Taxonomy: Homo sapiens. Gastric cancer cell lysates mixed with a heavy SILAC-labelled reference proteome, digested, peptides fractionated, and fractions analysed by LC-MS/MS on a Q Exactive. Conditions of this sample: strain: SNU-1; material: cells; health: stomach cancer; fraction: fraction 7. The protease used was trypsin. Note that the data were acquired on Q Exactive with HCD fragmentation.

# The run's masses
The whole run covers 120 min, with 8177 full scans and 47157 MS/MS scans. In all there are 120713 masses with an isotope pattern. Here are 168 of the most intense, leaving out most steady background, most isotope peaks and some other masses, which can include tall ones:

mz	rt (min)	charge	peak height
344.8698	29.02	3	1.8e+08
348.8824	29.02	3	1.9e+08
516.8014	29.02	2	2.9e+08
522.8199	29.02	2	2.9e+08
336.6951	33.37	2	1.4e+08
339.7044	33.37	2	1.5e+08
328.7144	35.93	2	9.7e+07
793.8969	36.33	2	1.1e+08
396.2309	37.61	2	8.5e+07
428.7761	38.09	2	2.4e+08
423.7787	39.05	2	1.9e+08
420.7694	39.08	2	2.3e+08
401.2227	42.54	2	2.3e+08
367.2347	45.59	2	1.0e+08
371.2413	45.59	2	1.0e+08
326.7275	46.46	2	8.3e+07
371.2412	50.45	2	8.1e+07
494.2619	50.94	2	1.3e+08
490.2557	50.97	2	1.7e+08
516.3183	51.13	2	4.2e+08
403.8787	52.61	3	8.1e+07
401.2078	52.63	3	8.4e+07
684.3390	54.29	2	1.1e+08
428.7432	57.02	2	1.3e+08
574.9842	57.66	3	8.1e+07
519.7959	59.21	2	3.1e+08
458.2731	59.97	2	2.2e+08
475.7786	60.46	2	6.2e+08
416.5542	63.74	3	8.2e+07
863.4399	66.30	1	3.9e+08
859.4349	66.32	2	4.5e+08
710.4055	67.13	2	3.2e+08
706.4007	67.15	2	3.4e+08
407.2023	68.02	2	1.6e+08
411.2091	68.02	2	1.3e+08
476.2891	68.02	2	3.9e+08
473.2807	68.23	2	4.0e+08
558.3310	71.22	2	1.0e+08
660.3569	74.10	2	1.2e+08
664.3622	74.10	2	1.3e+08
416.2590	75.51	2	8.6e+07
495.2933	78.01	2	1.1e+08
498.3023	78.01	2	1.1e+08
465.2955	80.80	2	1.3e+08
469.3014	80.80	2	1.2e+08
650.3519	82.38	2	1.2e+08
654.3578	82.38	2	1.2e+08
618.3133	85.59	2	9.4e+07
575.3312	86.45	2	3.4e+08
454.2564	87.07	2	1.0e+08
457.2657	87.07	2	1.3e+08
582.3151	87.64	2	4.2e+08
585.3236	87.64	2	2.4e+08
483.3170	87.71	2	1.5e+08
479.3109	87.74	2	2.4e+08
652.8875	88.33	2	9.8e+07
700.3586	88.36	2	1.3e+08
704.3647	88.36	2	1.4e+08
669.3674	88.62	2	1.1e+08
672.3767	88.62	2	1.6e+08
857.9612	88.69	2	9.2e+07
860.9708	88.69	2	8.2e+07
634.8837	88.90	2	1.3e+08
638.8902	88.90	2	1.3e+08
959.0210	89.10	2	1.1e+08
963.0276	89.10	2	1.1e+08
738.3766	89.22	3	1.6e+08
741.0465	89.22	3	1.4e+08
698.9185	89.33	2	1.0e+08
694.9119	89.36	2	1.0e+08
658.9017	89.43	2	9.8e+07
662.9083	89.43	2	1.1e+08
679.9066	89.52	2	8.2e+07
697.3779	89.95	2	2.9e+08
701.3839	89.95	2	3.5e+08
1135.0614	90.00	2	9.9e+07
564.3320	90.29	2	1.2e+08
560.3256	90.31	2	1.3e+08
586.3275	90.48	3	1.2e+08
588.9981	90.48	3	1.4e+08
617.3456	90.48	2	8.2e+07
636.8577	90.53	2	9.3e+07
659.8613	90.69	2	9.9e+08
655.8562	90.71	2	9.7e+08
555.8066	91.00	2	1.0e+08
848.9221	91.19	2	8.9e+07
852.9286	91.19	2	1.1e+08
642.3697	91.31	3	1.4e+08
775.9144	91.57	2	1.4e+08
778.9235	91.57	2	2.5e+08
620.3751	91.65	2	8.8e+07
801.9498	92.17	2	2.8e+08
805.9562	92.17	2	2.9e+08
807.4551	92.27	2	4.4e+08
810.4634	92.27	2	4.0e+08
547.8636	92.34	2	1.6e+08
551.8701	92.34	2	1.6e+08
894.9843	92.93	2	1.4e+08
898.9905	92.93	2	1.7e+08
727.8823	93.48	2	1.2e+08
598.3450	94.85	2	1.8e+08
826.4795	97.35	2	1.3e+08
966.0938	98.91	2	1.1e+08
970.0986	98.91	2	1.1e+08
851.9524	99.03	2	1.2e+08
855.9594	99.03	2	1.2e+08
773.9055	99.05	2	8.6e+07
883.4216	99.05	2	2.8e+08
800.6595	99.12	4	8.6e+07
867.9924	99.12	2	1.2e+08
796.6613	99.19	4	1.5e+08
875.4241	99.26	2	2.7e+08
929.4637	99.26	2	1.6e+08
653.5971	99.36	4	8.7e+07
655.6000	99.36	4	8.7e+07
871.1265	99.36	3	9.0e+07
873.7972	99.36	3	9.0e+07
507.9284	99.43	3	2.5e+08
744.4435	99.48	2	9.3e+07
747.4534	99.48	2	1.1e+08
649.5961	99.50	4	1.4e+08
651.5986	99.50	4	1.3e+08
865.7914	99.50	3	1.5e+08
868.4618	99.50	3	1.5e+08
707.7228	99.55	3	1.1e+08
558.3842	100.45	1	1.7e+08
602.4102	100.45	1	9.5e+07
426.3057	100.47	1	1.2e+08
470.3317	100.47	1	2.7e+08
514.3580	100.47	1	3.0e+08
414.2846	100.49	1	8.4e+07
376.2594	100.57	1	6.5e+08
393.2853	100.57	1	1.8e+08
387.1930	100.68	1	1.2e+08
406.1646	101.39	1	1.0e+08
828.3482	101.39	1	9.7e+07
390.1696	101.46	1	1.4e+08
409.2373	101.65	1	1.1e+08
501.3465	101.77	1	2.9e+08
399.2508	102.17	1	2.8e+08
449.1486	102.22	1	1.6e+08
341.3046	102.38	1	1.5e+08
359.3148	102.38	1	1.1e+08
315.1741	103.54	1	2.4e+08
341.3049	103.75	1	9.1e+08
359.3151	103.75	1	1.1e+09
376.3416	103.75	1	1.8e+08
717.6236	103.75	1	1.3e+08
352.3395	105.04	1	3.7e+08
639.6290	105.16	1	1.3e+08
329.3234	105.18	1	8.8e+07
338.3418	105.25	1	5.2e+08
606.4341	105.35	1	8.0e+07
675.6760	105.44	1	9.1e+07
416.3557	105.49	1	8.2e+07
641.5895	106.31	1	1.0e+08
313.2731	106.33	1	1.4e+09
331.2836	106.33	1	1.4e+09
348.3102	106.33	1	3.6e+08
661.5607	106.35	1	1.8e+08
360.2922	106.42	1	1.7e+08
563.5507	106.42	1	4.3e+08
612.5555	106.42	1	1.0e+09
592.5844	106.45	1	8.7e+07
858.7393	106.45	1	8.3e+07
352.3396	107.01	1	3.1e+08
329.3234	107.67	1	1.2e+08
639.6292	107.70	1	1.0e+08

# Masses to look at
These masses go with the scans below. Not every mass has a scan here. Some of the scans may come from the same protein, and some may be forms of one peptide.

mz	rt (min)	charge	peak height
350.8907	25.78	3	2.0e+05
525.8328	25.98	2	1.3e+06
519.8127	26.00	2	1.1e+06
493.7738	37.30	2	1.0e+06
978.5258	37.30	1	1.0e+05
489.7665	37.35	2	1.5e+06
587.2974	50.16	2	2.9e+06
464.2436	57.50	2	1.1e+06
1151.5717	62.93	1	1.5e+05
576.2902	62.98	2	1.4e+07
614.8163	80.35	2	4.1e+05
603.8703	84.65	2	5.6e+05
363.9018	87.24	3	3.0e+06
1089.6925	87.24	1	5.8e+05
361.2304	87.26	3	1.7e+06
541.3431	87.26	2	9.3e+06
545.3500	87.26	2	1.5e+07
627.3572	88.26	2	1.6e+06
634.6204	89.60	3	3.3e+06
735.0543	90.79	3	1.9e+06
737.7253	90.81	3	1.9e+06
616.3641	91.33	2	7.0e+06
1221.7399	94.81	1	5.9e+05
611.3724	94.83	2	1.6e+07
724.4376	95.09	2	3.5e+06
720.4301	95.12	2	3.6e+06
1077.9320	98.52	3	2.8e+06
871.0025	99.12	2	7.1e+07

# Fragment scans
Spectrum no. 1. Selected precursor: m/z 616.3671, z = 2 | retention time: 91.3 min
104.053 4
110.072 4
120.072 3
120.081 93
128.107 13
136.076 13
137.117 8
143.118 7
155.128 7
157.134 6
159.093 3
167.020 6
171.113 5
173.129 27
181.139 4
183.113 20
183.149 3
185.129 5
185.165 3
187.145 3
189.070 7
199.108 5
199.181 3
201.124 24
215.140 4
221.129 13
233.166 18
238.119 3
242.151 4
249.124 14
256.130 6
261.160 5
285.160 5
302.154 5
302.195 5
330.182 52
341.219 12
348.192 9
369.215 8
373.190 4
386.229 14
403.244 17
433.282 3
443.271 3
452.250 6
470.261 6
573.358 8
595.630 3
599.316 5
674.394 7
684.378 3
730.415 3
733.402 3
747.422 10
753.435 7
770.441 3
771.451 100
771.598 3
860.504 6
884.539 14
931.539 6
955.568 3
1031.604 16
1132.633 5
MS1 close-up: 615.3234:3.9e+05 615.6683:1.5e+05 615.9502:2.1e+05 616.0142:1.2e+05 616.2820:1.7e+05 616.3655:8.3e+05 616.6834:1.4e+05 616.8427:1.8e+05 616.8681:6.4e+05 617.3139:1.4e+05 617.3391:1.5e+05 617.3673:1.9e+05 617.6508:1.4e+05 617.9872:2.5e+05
Possible identities: {"VTFLPTGITFK(+8)": "strong"}
From: Junctional adhesion molecule A (F11R, Q9Y624)
Labelled peaks: y(1) 155.13, y(2) 302.20, y(3) 403.24, y(5) 573.36, y(6) 674.39, y(7) 771.45, y(7)++ 386.23, y(8) 884.54, y(9) 1031.60, y(10) 1132.63, b(2) 201.12, b(3) 348.19, y(1)-H2O 137.12, y(7)-H2O 753.44, b(2)-H2O 183.11, b(3)-H2O 330.18, b(4)-H2O 443.27, a(2) 173.13, internal GI-CO 143.12, internal GI 171.11, internal IT-CO 187.15, internal PT 199.11, internal IT 215.14, internal TF-CO 221.13, internal FL-CO 233.17, internal PTG-H2O 238.12, internal TF 249.12, internal PTG 256.13, internal FL 261.16, internal LPTG 369.22, internal PTGIT 470.26, imm(F) 120.08

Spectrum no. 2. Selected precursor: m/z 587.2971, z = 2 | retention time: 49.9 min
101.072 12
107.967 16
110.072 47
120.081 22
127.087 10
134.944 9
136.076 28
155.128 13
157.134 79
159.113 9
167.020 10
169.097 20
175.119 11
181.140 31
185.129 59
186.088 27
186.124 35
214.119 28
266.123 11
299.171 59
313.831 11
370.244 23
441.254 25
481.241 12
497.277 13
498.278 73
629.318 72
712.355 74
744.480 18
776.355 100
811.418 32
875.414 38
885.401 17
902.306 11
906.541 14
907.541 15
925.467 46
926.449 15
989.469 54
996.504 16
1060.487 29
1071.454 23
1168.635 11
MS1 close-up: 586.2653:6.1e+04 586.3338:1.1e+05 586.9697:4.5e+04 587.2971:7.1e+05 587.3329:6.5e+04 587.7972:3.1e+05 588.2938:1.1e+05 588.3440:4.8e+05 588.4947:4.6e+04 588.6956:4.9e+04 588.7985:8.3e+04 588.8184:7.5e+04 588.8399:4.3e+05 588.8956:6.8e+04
Possible identities: {"LANVM(ox)MGPYR(+6)": "very strong"}
From: Vinculin (VCL, P18206)
Labelled peaks: y(1) 181.14, y(3) 441.25, y(4) 498.28, y(5) 629.32, y(6) 776.36, y(7) 875.41, y(8) 989.47, y(9) 1060.49, b(2) 185.13, b(3) 299.17, y(6)-CH4SO 712.36, y(8)-CH4SO 925.47, y(9)-CH4SO 996.50, a(2) 157.13, internal AN 186.09, internal NV-CO 186.12, internal NV 214.12, imm(Y) 136.08

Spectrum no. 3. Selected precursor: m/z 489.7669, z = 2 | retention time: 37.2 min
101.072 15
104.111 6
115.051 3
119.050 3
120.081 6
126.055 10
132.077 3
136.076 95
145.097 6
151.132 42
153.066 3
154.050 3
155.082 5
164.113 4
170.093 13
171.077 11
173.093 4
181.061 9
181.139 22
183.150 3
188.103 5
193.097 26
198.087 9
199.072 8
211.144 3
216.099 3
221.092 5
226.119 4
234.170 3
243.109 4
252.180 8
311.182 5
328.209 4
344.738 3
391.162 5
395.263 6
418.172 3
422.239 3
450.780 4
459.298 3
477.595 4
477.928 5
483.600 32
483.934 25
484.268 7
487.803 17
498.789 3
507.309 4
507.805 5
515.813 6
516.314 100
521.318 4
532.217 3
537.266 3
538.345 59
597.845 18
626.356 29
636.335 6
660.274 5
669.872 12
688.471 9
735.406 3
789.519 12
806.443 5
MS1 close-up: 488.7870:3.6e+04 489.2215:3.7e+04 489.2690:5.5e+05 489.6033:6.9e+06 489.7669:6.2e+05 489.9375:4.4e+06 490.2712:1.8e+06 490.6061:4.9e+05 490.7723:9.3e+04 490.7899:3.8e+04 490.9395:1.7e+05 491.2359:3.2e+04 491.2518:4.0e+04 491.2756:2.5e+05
Possible identities: {"ATAVVDGAFK": "strong"}
From: Peroxiredoxin-2 (PRDX2, P32119)
Labelled peaks: y(4) 422.24, y(5) 537.27, y(6) 636.34, y(7) 735.41, y(8) 806.44, b(2) 173.09, b(2)-H2O 155.08, b(3)-H2O 226.12, a(2) 145.10, imm(F) 120.08

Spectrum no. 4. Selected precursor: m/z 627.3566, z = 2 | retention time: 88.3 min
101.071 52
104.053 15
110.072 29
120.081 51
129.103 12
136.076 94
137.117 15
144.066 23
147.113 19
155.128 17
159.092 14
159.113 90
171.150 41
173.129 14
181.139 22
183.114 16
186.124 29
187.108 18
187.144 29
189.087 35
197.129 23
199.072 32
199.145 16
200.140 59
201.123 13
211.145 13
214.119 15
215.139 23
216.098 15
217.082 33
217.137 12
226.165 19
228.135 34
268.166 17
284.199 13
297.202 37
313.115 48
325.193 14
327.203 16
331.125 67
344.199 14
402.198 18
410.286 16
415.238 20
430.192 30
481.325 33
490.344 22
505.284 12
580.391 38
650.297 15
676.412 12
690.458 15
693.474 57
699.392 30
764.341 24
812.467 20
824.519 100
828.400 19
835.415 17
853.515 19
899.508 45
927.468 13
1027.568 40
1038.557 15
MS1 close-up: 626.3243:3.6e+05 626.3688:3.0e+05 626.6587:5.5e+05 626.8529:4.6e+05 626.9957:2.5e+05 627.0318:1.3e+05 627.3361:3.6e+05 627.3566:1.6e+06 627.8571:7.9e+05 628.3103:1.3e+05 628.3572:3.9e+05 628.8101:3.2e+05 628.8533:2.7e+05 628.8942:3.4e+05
Possible identities: {"DTNVMLVALAAK(+8)": "very strong"}
From: Cytoskeleton-associated protein 5 (CKAP5, Q14008)
Labelled peaks: y(1) 155.13, y(2) 226.17, y(3) 297.20, y(4) 410.29, y(5) 481.33, y(6) 580.39, y(7) 693.47, y(8) 824.52, b(2) 217.08, b(3) 331.13, b(4) 430.19, y(1)-H2O 137.12, b(2)-H2O 199.07, b(3)-H2O 313.12, a(2) 189.09, a(4) 402.20, internal LVA 284.20, internal ALAA 327.20, internal VML 344.20, internal MLVA 415.24, imm(M) 104.05

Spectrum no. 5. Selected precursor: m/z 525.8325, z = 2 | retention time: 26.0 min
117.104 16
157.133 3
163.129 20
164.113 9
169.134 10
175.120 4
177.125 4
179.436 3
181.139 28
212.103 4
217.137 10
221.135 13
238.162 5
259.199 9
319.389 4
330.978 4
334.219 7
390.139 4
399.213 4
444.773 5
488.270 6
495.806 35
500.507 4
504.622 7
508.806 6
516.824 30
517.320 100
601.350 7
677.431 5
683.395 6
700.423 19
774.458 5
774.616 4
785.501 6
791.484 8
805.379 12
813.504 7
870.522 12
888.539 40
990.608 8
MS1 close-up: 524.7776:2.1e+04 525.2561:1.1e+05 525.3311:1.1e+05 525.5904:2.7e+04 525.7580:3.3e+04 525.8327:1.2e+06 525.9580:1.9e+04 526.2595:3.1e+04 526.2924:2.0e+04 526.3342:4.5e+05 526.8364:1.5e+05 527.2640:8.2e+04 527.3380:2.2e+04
Possible identities: {"R(+6)PNNLVIGR(+6)": "very strong"}
From: Ribosome production factor 2 homolog (RPF2, Q9H7B2)
Labelled peaks: y(1) 181.14, y(2) 238.16, y(6) 677.43, y(7) 791.48, y(8) 888.54, y(8)++ 444.77, b(4) 488.27, b(5) 601.35, b(6) 700.42, b(7) 813.50, b(8) 870.52, y(1)-H2O 163.13, y(1)-NH3 164.11, y(2)-NH3 221.14, y(3)-NH3 334.22, y(7)-NH3 774.46, b(6)-NH3 683.40, precursor-H2O++ 516.82, precursor-NH3++ 517.32, internal PN 212.10

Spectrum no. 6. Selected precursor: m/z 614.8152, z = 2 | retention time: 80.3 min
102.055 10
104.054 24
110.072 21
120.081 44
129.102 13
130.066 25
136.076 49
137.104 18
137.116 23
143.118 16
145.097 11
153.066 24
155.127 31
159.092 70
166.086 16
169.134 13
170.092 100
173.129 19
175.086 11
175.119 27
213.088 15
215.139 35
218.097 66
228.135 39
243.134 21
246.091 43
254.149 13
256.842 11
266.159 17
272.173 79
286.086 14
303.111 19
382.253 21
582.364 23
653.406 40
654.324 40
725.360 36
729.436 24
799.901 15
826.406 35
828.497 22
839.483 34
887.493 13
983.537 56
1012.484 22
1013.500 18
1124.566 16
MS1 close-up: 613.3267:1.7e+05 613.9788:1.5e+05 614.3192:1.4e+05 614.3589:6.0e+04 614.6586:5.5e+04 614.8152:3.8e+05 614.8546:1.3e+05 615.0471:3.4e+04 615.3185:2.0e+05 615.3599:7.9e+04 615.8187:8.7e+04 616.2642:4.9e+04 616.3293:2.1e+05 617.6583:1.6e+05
Possible identities: {"NMGSWASLVQK(+8)": "very strong"}
From: Bromodomain-containing protein 4 (BRD4, O60885)
Labelled peaks: y(1) 155.13, y(3) 382.25, y(5) 582.36, y(6) 653.41, y(7) 839.48, y(9) 983.54, b(2) 246.09, b(3) 303.11, y(1)-H2O 137.12, y(2)-NH3 266.16, b(3)-NH3 286.09, a(2) 218.10, imm(M) 104.05, imm(W) 159.09

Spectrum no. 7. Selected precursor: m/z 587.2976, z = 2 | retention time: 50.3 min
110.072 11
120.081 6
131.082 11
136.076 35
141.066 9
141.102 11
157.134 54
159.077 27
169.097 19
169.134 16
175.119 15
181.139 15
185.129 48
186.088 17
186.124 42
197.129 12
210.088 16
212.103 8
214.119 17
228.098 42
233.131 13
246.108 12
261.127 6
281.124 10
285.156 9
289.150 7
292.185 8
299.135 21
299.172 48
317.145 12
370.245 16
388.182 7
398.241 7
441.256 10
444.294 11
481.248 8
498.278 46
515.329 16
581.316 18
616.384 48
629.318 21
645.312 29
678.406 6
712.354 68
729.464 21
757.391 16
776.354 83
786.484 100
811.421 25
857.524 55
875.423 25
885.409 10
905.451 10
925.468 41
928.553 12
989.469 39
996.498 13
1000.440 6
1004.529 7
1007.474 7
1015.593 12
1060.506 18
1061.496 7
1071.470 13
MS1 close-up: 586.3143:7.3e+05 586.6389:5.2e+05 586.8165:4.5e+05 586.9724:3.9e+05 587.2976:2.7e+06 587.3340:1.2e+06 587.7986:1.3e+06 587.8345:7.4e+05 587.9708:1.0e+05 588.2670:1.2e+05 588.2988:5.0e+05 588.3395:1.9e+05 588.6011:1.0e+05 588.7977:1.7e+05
Same precursor as scan 2 and at about the same time. A modification may sit on another residue here, which would move the fragments between the two sites. Recurring here: scan 2's b(3), y(1), y(3), y(4), y(6), y(7), y(8) and y(9).
Possible identities: {"LANVMM(ox)GPYR(+6)": "weak", "LANVM(ox)MGPYR(+6)": "weak"}
From: Vinculin (VCL, P18206)
Labelled peaks (best match): y(1) 181.14, y(3) 441.26, y(4) 498.28, y(5) 645.31, y(6) 776.35, y(7) 875.42, y(8) 989.47, y(9) 1060.51, b(2) 185.13, b(3) 299.17, b(4) 398.24, y(4)-NH3 481.25, y(5)-CH4SO 581.32, y(6)-CH4SO 712.35, y(7)-CH4SO 811.42, y(8)-CH4SO 925.47, y(9)-CH4SO 996.50, a(2) 157.13, a(4) 370.25, internal ANV 285.16, imm(Y) 136.08

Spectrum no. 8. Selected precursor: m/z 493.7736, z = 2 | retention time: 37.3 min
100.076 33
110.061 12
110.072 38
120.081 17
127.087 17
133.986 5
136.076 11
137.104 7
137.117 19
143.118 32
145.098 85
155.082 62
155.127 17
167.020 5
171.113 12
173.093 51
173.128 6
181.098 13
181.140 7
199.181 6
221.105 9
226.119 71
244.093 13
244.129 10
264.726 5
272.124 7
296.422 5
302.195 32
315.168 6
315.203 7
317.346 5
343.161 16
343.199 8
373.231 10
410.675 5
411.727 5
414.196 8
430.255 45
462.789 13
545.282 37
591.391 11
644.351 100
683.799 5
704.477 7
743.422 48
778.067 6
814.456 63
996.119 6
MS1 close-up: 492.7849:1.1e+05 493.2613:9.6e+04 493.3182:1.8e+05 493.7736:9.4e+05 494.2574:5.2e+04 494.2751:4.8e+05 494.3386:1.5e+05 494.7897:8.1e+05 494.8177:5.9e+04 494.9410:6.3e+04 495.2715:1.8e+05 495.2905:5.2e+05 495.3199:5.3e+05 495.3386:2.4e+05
Against scan 3, this peptide measures about 8.01 Da heavier. The peaks in common include scan 3's b(2). Moved by the same mass: that scan's y(4) to 430.26, y(5) to 545.28, y(6) to 644.35, y(7) to 743.42, y(8) to 814.46.
Possible identities: {"ATAVVDGAFK(+8)": "very strong"}
From: Peroxiredoxin-2 (PRDX2, P32119)
Labelled peaks: y(1) 155.13, y(2) 302.20, y(3) 373.23, y(4) 430.26, y(5) 545.28, y(6) 644.35, y(7) 743.42, y(8) 814.46, b(2) 173.09, b(3) 244.13, b(4) 343.20, y(1)-H2O 137.12, b(2)-H2O 155.08, b(3)-H2O 226.12, a(2) 145.10, a(4) 315.20, internal AV-CO 143.12, internal AV 171.11, internal DGA 244.09, internal VDG 272.12, internal VDGA 343.16, imm(F) 120.08

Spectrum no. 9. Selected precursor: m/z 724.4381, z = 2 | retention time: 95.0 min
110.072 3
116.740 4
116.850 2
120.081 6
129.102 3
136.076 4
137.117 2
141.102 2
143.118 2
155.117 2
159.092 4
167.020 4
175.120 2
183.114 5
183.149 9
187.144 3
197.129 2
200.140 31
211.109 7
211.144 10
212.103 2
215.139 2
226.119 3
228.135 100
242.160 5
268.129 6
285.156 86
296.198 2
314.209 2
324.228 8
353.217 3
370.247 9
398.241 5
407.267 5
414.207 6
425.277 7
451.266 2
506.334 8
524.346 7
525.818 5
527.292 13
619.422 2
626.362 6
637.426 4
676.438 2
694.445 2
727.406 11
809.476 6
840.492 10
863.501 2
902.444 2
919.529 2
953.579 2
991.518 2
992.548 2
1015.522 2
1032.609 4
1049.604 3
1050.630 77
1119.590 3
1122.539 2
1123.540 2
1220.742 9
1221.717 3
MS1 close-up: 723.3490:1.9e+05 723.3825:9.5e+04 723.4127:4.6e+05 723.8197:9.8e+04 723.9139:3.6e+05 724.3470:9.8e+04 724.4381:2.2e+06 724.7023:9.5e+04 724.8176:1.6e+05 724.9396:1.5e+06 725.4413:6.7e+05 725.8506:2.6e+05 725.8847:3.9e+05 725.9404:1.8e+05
Possible identities: {"NLGIPIITVLGDSK(+8)": "very strong"}
From: Cytoskeleton-associated protein 5 (CKAP5, Q14008)
Labelled peaks: y(2) 242.16, y(4) 414.21, y(5) 527.29, y(6) 626.36, y(7) 727.41, y(8) 840.49, y(9) 953.58, y(10) 1050.63, y(10)++ 525.82, y(12) 1220.74, b(2) 228.14, b(3) 285.16, b(4) 398.24, y(1)-H2O 137.12, y(10)-H2O 1032.61, b(2)-NH3 211.11, b(3)-NH3 268.13, a(2) 200.14, a(4) 370.25, internal IP-CO 183.15, internal IT-CO 187.14, internal IT-H2O 197.13, internal IP 211.14, internal IT 215.14, internal ITV-H2O 296.20, internal ITV 314.21, internal IPI 324.23, internal PIIT 425.28, internal PIITV 524.35, internal PIITVL 637.43

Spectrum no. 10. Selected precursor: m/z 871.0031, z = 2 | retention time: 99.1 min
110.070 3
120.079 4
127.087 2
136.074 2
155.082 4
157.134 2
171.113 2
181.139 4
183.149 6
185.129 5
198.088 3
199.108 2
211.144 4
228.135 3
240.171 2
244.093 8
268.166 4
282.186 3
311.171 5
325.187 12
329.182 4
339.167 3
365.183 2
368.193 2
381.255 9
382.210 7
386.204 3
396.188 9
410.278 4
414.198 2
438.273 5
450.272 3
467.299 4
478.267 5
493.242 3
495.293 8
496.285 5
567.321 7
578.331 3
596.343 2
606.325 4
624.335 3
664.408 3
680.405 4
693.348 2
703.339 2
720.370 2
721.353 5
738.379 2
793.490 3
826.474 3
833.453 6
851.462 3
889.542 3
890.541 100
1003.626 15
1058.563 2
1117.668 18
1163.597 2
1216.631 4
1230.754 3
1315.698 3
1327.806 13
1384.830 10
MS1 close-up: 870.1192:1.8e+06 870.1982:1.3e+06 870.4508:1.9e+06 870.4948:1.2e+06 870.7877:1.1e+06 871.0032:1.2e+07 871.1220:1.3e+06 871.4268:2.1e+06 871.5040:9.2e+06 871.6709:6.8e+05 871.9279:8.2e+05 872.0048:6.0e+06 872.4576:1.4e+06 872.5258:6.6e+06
Possible identities: {"EGGLGPLNIPLLADVTR(+6)": "very strong"}
From: Peroxiredoxin-2 (PRDX2, P32119)
Labelled peaks: y(1) 181.14, y(2) 282.19, y(3) 381.26, y(4) 496.29, y(5) 567.32, y(6) 680.41, y(7) 793.49, y(8) 890.54, y(9) 1003.63, y(10) 1117.67, y(11) 1230.75, y(12) 1327.81, y(12)++ 664.41, y(13) 1384.83, b(3) 244.09, b(5) 414.20, b(7) 624.34, b(8) 738.38, b(9) 851.46, b(4)-H2O 339.17, b(5)-H2O 396.19, b(6)-H2O 493.24, b(7)-H2O 606.33, b(8)-H2O 720.37, b(8)-NH3 721.35, b(9)-H2O 833.45, a(5) 386.20, a(7) 596.34, internal GP-CO 127.09, internal GP 155.08, internal LA-CO 157.13, internal GL 171.11, internal PL-CO 183.15, internal LA 185.13, internal PL 211.14, internal LN 228.14, internal LGP 268.17, internal PLN 325.19, internal GPLN 382.21, internal PLNI 438.27

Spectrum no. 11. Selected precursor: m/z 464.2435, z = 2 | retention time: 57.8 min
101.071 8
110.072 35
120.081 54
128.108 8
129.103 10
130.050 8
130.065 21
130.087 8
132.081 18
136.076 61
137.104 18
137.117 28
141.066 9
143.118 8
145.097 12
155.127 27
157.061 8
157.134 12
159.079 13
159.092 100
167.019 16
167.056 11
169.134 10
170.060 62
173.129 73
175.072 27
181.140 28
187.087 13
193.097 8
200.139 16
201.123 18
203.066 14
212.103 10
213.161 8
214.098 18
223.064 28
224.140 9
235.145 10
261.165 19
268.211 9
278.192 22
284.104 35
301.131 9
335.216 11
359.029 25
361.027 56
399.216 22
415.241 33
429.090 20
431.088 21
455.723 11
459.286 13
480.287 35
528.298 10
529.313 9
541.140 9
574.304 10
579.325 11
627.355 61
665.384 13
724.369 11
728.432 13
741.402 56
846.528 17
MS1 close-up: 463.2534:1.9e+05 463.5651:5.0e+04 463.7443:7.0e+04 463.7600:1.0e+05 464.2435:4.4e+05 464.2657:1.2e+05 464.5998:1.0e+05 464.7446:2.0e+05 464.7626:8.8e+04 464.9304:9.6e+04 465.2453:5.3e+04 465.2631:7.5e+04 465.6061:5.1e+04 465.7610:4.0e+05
Possible identities: {"WNFTTPR(+6)": "very strong"}
From: Cytoskeleton-associated protein 5 (CKAP5, Q14008)
Labelled peaks: y(1) 181.14, y(2) 278.19, y(4) 480.29, y(5) 627.36, y(6) 741.40, b(2) 301.13, y(2)-NH3 261.17, y(6)-NH3 724.37, b(2)-NH3 284.10, imm(F) 120.08, imm(W) 159.09

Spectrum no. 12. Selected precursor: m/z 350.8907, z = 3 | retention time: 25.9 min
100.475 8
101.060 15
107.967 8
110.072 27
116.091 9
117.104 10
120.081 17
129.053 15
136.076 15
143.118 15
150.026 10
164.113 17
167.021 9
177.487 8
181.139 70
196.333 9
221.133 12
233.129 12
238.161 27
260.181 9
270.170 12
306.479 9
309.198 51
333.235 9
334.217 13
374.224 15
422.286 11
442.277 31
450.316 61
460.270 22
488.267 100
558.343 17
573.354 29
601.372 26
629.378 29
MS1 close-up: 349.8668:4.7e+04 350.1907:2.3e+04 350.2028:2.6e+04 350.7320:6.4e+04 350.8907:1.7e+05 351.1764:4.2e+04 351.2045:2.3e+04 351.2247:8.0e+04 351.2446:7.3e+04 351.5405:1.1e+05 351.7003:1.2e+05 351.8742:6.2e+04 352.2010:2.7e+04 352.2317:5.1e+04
Same neutral mass as scan 5, at another charge and at about the same time. Shared peaks include scan 5's b(4), y(1) and y(2).
Possible identities: {"R(+6)PNNLVIGR(+6)": "very strong"}
From: Ribosome production factor 2 homolog (RPF2, Q9H7B2)
Labelled peaks: y(1) 181.14, y(2) 238.16, y(4) 450.32, b(2) 260.18, b(3) 374.22, b(4) 488.27, y(1)-NH3 164.11, y(2)-NH3 221.13, y(3)-H2O 333.24, y(3)-NH3 334.22, a(4) 460.27

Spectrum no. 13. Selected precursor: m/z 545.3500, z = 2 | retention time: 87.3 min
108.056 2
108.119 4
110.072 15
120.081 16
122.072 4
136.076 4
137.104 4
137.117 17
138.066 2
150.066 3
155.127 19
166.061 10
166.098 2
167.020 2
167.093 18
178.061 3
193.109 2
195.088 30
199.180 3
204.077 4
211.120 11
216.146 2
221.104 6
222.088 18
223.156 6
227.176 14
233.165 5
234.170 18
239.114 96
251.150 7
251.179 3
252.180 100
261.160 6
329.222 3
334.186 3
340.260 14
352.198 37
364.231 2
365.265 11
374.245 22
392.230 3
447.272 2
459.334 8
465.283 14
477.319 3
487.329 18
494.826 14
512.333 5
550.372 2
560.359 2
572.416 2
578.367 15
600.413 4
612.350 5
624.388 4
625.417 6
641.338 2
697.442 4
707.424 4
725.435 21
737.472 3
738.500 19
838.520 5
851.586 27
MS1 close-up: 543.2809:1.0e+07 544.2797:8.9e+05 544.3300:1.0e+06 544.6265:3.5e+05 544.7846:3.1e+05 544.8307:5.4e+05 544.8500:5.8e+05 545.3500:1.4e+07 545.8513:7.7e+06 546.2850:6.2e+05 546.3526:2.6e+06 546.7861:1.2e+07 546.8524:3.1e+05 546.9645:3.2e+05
Possible identities: {"THILLFLPK(+8)": "very strong"}
From: Protein disulfide-isomerase (P4HB, P07237)
Labelled peaks: y(1) 155.13, y(2) 252.18, y(3) 365.27, y(4) 512.33, y(5) 625.42, y(6) 738.50, y(7) 851.59, y(8)++ 494.83, b(2) 239.11, b(3) 352.20, b(4) 465.28, b(5) 578.37, b(6) 725.44, b(7) 838.52, y(1)-H2O 137.12, y(2)-H2O 234.17, b(2)-H2O 221.10, b(3)-H2O 334.19, b(4)-H2O 447.27, b(5)-H2O 560.36, b(6)-H2O 707.42, a(2) 211.12, a(5) 550.37, a(6) 697.44, internal IL-CO 199.18, internal HI-CO 223.16, internal IL 227.18, internal LF-CO 233.17, internal HI 251.15, internal LF 261.16, internal ILL 340.26, internal LLF 374.25, internal HILL 477.32, internal ILLF 487.33, imm(H) 110.07, imm(F) 120.08

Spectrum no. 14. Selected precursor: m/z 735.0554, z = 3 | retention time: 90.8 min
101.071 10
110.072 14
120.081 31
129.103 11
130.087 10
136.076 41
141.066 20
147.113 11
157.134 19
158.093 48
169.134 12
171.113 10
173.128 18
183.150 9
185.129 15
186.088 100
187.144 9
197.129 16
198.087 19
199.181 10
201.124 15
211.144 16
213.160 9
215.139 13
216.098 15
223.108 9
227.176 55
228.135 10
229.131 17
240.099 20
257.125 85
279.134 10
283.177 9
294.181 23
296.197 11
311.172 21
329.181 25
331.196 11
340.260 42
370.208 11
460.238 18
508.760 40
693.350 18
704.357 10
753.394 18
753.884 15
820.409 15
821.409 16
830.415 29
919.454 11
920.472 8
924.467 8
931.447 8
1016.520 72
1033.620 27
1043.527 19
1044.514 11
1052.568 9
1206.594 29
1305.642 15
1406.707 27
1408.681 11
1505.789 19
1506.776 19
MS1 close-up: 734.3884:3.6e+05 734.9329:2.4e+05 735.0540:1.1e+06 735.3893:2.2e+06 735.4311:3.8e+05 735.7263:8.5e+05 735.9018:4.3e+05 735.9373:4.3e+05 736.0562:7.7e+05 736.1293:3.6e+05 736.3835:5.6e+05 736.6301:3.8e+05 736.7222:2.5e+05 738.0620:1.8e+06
Possible identities: {"NAALNTIVTVYNVHGDQVFK": "very strong"}
From: Cytoskeleton-associated protein 5 (CKAP5, Q14008)
Labelled peaks: y(1) 147.11, y(2) 294.18, y(3)++ 197.13, y(6) 693.35, y(7) 830.42, y(9) 1043.53, y(10) 1206.59, y(12) 1406.71, y(13) 1505.79, y(13)++ 753.39, b(2) 186.09, b(3) 257.13, b(4) 370.21, y(1)-H2O 129.10, y(1)-NH3 130.09, b(3)-NH3 240.10, a(2) 158.09, a(3) 229.13, internal AL-CO 157.13, internal VT-CO 173.13, internal AL 185.13, internal TI-CO 187.14, internal NT-H2O 198.09, internal VT 201.12, internal IV 213.16, internal TI 215.14, internal NT 216.10, internal LN 228.14, internal LNT-H2O 311.17, internal LNT 329.18, imm(Q) 101.07, imm(H) 110.07, imm(F) 120.08, imm(Y) 136.08

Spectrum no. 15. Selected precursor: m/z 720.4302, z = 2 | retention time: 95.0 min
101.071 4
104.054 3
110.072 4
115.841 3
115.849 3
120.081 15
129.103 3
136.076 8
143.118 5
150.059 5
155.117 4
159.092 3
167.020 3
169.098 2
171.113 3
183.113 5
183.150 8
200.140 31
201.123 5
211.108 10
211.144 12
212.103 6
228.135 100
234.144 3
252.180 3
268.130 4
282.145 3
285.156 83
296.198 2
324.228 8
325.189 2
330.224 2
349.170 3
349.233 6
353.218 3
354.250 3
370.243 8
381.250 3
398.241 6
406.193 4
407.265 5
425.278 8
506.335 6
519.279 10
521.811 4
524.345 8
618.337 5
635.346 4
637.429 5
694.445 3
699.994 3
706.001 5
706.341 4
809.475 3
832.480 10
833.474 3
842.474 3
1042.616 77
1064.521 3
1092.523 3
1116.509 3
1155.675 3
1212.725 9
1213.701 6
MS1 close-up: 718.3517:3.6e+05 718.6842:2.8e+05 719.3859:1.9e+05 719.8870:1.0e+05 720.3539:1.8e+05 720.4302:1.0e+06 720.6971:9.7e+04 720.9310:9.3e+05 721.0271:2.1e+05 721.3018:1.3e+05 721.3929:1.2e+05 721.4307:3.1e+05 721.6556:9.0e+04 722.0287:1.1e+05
Relative to scan 9, this peptide measures about 8.02 Da lighter. The peaks in common include scan 9's b(2), b(3) and b(4). Moved by the same mass: scan 9's y(2) to 234.14, y(4) to 406.19, y(5) to 519.28, y(8) to 832.48, y(10) to 1042.62.
Possible identities: {"NLGIPIITVLGDSK": "very strong"}
From: Cytoskeleton-associated protein 5 (CKAP5, Q14008)
Labelled peaks: y(2) 234.14, y(3) 349.17, y(4) 406.19, y(5) 519.28, y(8) 832.48, y(10) 1042.62, y(10)++ 521.81, y(12) 1212.73, b(2) 228.14, b(3) 285.16, b(4) 398.24, y(1)-H2O 129.10, b(2)-NH3 211.11, b(3)-NH3 268.13, a(2) 200.14, a(4) 370.24, internal LG-CO 143.12, internal LG 171.11, internal TV-H2O 183.11, internal IP-CO 183.15, internal TV 201.12, internal IP 211.14, internal IPI 324.23, internal LGIP 381.25, internal PIIT 425.28, internal PIITV 524.35, internal PIITVL 637.43

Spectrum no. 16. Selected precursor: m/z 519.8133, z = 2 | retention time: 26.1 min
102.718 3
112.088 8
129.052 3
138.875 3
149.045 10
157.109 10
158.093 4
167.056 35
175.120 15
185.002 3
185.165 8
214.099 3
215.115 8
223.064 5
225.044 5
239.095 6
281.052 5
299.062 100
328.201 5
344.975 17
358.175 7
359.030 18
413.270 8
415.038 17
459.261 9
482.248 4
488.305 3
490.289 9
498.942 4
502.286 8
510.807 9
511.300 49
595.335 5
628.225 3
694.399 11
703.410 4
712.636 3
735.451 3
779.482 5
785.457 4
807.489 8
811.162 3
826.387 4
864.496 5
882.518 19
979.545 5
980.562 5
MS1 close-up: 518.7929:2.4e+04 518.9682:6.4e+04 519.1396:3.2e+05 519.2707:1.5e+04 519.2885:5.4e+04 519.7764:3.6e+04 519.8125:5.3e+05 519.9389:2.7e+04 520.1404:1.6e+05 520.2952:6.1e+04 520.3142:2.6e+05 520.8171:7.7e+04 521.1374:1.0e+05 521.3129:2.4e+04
Possible identities: {"RPNNLVIGR": "very strong"}
From: Ribosome production factor 2 homolog (RPF2, Q9H7B2)
Labelled peaks: y(1) 175.12, y(7) 785.46, y(8) 882.52, b(4) 482.25, b(5) 595.34, b(6) 694.40, b(7) 807.49, b(8) 864.50, y(1)-H2O 157.11, y(1)-NH3 158.09, y(2)-NH3 215.12, y(3)-NH3 328.20, precursor-H2O++ 510.81, precursor-NH3++ 511.30, imm(R-NH3) 112.09

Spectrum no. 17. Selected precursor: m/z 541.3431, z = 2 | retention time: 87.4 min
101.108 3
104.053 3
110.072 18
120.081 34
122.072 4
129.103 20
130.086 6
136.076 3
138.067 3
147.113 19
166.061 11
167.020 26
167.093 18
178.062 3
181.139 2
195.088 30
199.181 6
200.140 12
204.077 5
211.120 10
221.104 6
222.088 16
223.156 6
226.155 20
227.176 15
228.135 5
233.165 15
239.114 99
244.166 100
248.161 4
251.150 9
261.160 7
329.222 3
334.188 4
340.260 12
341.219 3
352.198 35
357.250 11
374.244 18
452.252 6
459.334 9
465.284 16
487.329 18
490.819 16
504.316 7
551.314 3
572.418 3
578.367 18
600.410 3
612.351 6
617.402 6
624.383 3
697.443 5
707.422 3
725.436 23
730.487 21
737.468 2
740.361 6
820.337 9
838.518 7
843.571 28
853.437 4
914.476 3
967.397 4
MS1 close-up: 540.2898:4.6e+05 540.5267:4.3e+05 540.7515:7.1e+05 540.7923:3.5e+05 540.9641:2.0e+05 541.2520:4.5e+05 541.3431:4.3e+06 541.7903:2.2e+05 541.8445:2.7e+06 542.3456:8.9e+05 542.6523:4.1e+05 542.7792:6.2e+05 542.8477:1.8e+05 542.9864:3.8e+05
Relative to scan 13, the neutral mass is about 8.01 Da lighter. Shared peaks include that scan's b(2), b(3), b(4), b(5), b(6) and b(7). Shifted by that mass: scan 13's y(1) to 147.11, y(2) to 244.17, y(3) to 357.25, y(4) to 504.32, y(5) to 617.40.
Possible identities: {"THILLFLPK": "very strong"}
From: Protein disulfide-isomerase (P4HB, P07237)
Labelled peaks: y(1) 147.11, y(2) 244.17, y(3) 357.25, y(4) 504.32, y(5) 617.40, y(6) 730.49, y(7) 843.57, y(8)++ 490.82, b(2) 239.11, b(3) 352.20, b(4) 465.28, b(5) 578.37, b(6) 725.44, b(7) 838.52, y(1)-H2O 129.10, y(1)-NH3 130.09, y(2)-H2O 226.16, b(2)-H2O 221.10, b(3)-H2O 334.19, b(6)-H2O 707.42, a(2) 211.12, a(6) 697.44, internal IL-CO 199.18, internal HI-CO 223.16, internal IL 227.18, internal LF-CO 233.17, internal HI 251.15, internal LF 261.16, internal ILL 340.26, internal LLF 374.24, internal ILLF 487.33, imm(K) 101.11, imm(H) 110.07, imm(F) 120.08

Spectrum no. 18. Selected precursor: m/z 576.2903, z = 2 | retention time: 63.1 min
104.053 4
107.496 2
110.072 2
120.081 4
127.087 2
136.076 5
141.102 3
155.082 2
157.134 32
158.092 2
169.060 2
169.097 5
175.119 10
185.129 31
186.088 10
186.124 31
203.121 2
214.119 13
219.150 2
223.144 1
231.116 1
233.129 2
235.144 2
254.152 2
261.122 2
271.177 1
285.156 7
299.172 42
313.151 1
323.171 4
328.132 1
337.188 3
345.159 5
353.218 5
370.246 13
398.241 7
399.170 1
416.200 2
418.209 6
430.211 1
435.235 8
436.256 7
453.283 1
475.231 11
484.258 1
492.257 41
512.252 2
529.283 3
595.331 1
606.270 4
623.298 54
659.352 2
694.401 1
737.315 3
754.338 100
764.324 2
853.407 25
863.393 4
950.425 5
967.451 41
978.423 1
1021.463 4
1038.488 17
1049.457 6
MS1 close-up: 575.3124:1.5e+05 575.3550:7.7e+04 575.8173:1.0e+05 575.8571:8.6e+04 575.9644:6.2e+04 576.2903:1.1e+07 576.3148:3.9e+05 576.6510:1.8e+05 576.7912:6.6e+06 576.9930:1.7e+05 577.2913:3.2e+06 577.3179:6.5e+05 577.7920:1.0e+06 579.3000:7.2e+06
Compared with scan 2, the neutral mass is about 22.01 Da lighter. Shared peaks include scan 2's b(2) and b(3). Shifted by that mass: that scan's y(6) to 754.34, y(7) to 853.41, y(8) to 967.45, y(9) to 1038.49.
Possible identities: {"LANVMMGPYR": "very strong"}
From: Vinculin (VCL, P18206)
Labelled peaks: y(1) 175.12, y(3) 435.24, y(4) 492.26, y(5) 623.30, y(6) 754.34, y(7) 853.41, y(8) 967.45, y(9) 1038.49, b(2) 185.13, b(3) 299.17, b(4) 398.24, b(5) 529.28, y(1)-NH3 158.09, y(3)-NH3 418.21, y(4)-NH3 475.23, y(5)-NH3 606.27, y(6)-NH3 737.32, y(8)-NH3 950.43, y(9)-NH3 1021.46, b(5)-NH3 512.25, a(2) 157.13, a(3) 271.18, a(4) 370.25, internal GP-CO 127.09, internal GP 155.08, internal AN 186.09, internal NV-CO 186.12, internal VM-CO 203.12, internal NV 214.12, internal VM 231.12, internal PY-CO 233.13, internal PY 261.12, internal ANV 285.16, internal NVM 345.16, internal ANVM 416.20, imm(M) 104.05, imm(Y) 136.08

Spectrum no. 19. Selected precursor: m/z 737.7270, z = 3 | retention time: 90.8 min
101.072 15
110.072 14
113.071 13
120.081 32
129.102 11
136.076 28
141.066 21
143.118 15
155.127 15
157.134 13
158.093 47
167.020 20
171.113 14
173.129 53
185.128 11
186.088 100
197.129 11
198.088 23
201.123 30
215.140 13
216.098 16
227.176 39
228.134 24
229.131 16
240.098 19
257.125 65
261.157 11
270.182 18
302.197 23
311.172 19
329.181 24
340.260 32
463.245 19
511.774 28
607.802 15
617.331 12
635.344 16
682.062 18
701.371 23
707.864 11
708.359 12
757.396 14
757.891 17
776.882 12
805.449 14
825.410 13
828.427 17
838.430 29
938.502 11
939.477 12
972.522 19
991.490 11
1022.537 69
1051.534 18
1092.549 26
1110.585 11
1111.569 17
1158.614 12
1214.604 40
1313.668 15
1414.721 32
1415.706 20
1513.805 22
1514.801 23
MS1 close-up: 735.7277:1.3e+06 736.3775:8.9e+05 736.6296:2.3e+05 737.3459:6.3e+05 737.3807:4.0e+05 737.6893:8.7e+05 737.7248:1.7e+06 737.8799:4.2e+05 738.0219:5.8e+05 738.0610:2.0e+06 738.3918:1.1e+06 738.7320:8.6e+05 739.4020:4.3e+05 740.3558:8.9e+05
Relative to scan 14, this peptide measures about 8.01 Da heavier. Recurring here: that scan's b(2) and b(3). Moved by the same mass: that scan's y(1) to 155.13, y(2) to 302.20, y(6) to 701.37, y(7) to 838.43, y(9) to 1051.53.
Possible identities: {"NAALNTIVTVYNVHGDQVFK(+8)": "very strong"}
From: Cytoskeleton-associated protein 5 (CKAP5, Q14008)
Labelled peaks: y(1) 155.13, y(2) 302.20, y(6) 701.37, y(7) 838.43, y(9) 1051.53, y(10) 1214.60, y(10)++ 607.80, y(11) 1313.67, y(12) 1414.72, y(12)++ 707.86, y(13) 1513.81, y(13)++ 757.40, b(2) 186.09, b(3) 257.13, b(3)-NH3 240.10, a(2) 158.09, a(3) 229.13, internal AL-CO 157.13, internal VT-CO 173.13, internal AL 185.13, internal TI-H2O 197.13, internal NT-H2O 198.09, internal VT 201.12, internal TI 215.14, internal NT 216.10, internal LN 228.13, internal LNT-H2O 311.17, internal LNT 329.18, imm(Q) 101.07, imm(H) 110.07, imm(F) 120.08, imm(Y) 136.08, y(13) iso1 1514.80

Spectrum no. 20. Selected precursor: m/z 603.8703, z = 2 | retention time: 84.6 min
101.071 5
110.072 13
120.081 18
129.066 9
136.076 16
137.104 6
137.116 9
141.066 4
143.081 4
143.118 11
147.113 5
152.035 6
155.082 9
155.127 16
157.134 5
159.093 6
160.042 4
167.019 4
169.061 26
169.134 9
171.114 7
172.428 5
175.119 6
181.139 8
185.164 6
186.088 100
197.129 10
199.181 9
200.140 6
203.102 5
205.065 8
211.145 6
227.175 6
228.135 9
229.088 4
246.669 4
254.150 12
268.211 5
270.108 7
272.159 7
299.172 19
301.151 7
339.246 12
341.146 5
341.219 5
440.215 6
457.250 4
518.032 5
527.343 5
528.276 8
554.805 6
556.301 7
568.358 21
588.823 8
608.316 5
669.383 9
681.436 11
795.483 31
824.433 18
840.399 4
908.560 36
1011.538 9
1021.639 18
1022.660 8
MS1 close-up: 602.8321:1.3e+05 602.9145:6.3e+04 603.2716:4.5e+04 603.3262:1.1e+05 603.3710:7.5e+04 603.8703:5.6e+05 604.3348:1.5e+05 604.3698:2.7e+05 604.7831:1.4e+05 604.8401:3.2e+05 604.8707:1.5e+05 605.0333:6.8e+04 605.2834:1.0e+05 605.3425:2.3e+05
Possible identities: {"GQILNLTQALK(+8)": "very strong"}
From: Phosphatidylinositol 4-kinase type 2-alpha (PI4K2A, Q9BTU6)
Labelled peaks: y(1) 155.13, y(2) 268.21, y(3) 339.25, y(5) 568.36, y(6) 681.44, y(6)++ 341.22, y(7) 795.48, y(8) 908.56, y(9) 1021.64, b(2) 186.09, b(3) 299.17, y(1)-H2O 137.12, b(2)-NH3 169.06, internal IL-CO 199.18, internal LN-CO 200.14, internal IL 227.18, internal LN 228.14, internal TQA 301.15, imm(Q) 101.07

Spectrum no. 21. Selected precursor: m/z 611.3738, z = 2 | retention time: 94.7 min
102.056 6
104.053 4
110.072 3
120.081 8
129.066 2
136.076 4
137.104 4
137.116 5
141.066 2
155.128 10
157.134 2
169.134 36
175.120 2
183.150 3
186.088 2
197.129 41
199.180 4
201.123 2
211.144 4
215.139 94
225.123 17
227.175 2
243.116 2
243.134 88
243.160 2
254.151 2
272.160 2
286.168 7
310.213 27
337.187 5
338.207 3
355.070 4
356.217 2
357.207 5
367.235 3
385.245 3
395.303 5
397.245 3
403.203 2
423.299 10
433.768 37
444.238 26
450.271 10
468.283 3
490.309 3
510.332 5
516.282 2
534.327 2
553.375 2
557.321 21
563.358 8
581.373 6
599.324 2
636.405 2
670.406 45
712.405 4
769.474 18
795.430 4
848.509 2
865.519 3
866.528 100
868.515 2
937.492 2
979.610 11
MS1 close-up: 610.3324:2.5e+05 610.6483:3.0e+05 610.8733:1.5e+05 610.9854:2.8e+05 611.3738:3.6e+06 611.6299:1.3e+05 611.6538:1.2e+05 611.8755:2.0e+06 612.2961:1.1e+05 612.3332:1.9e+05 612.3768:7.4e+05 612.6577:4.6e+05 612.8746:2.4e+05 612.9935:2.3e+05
Possible identities: {"ELLPVLISAMK(+8)": "very strong"}
From: Vinculin (VCL, P18206)
Labelled peaks: y(1) 155.13, y(2) 286.17, y(3) 357.21, y(4) 444.24, y(5) 557.32, y(6) 670.41, y(7) 769.47, y(7)++ 385.25, y(8) 866.53, y(8)++ 433.77, y(9) 979.61, y(9)++ 490.31, b(2) 243.13, b(3) 356.22, y(1)-H2O 137.12, y(8)-H2O 848.51, b(2)-H2O 225.12, b(3)-H2O 338.21, b(5)-H2O 534.33, a(1) 102.06, a(2) 215.14, internal PV-CO 169.13, internal LP-CO 183.15, internal PV 197.13, internal LL-CO 199.18, internal IS 201.12, internal LP 211.14, internal LL 227.18, internal ISA-H2O 254.15, internal ISA 272.16, internal LPV 310.21, internal ISAM 403.20, internal LLPV 423.30, internal PVLIS 510.33, imm(M) 104.05

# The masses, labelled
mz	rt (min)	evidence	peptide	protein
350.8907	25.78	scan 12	R(+6)PNNLVIGR(+6)	RPF2
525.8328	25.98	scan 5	R(+6)PNNLVIGR(+6)	RPF2
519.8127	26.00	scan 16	RPNNLVIGR	RPF2
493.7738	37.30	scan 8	ATAVVDGAFK(+8)	PRDX2
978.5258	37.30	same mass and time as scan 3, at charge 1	ATAVVDGAFK	PRDX2
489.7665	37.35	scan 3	ATAVVDGAFK	PRDX2
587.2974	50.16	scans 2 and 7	LANVM(ox)MGPYR(+6)	VCL
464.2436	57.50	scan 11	WNFTTPR(+6)	CKAP5
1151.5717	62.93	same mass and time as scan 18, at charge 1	LANVMMGPYR	VCL
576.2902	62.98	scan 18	LANVMMGPYR	VCL
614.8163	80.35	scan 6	NMGSWASLVQK(+8)	BRD4
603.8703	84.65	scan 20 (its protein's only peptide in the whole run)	GQILNLTQALK(+8)	PI4K2A (rests on one peptide)
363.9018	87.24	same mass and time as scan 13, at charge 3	THILLFLPK(+8)	P4HB
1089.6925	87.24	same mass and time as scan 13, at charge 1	THILLFLPK(+8)	P4HB
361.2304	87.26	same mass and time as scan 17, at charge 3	THILLFLPK	P4HB
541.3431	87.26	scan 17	THILLFLPK	P4HB
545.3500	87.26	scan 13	THILLFLPK(+8)	P4HB
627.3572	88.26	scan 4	DTNVMLVALAAK(+8)	CKAP5
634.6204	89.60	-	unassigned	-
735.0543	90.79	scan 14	NAALNTIVTVYNVHGDQVFK	CKAP5
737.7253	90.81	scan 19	NAALNTIVTVYNVHGDQVFK(+8)	CKAP5
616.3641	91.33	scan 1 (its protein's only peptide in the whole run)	VTFLPTGITFK(+8)	F11R (rests on one peptide)
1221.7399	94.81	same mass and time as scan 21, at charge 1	ELLPVLISAMK(+8)	VCL
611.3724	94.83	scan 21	ELLPVLISAMK(+8)	VCL
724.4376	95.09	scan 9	NLGIPIITVLGDSK(+8)	CKAP5
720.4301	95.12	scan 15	NLGIPIITVLGDSK	CKAP5
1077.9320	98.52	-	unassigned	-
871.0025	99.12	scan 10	EGGLGPLNIPLLADVTR(+6)	PRDX2

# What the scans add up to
- Scans 2, 7, 18 and 21: 2 peptides of Vinculin (VCL, P18206). These scans cover residues 200-210 and 529-538 of its 1134 residues.
- Scans 3, 8 and 10: 2 peptides of Peroxiredoxin-2 (PRDX2, P32119). These scans cover residues 17-26 and 93-109 of its 198 residues.
- Scans 4, 9, 11, 14, 15 and 19: 4 peptides of Cytoskeleton-associated protein 5 (CKAP5, Q14008). These scans cover residues 331-342, 941-954, 1183-1189 and 1384-1403 of its 2032 residues.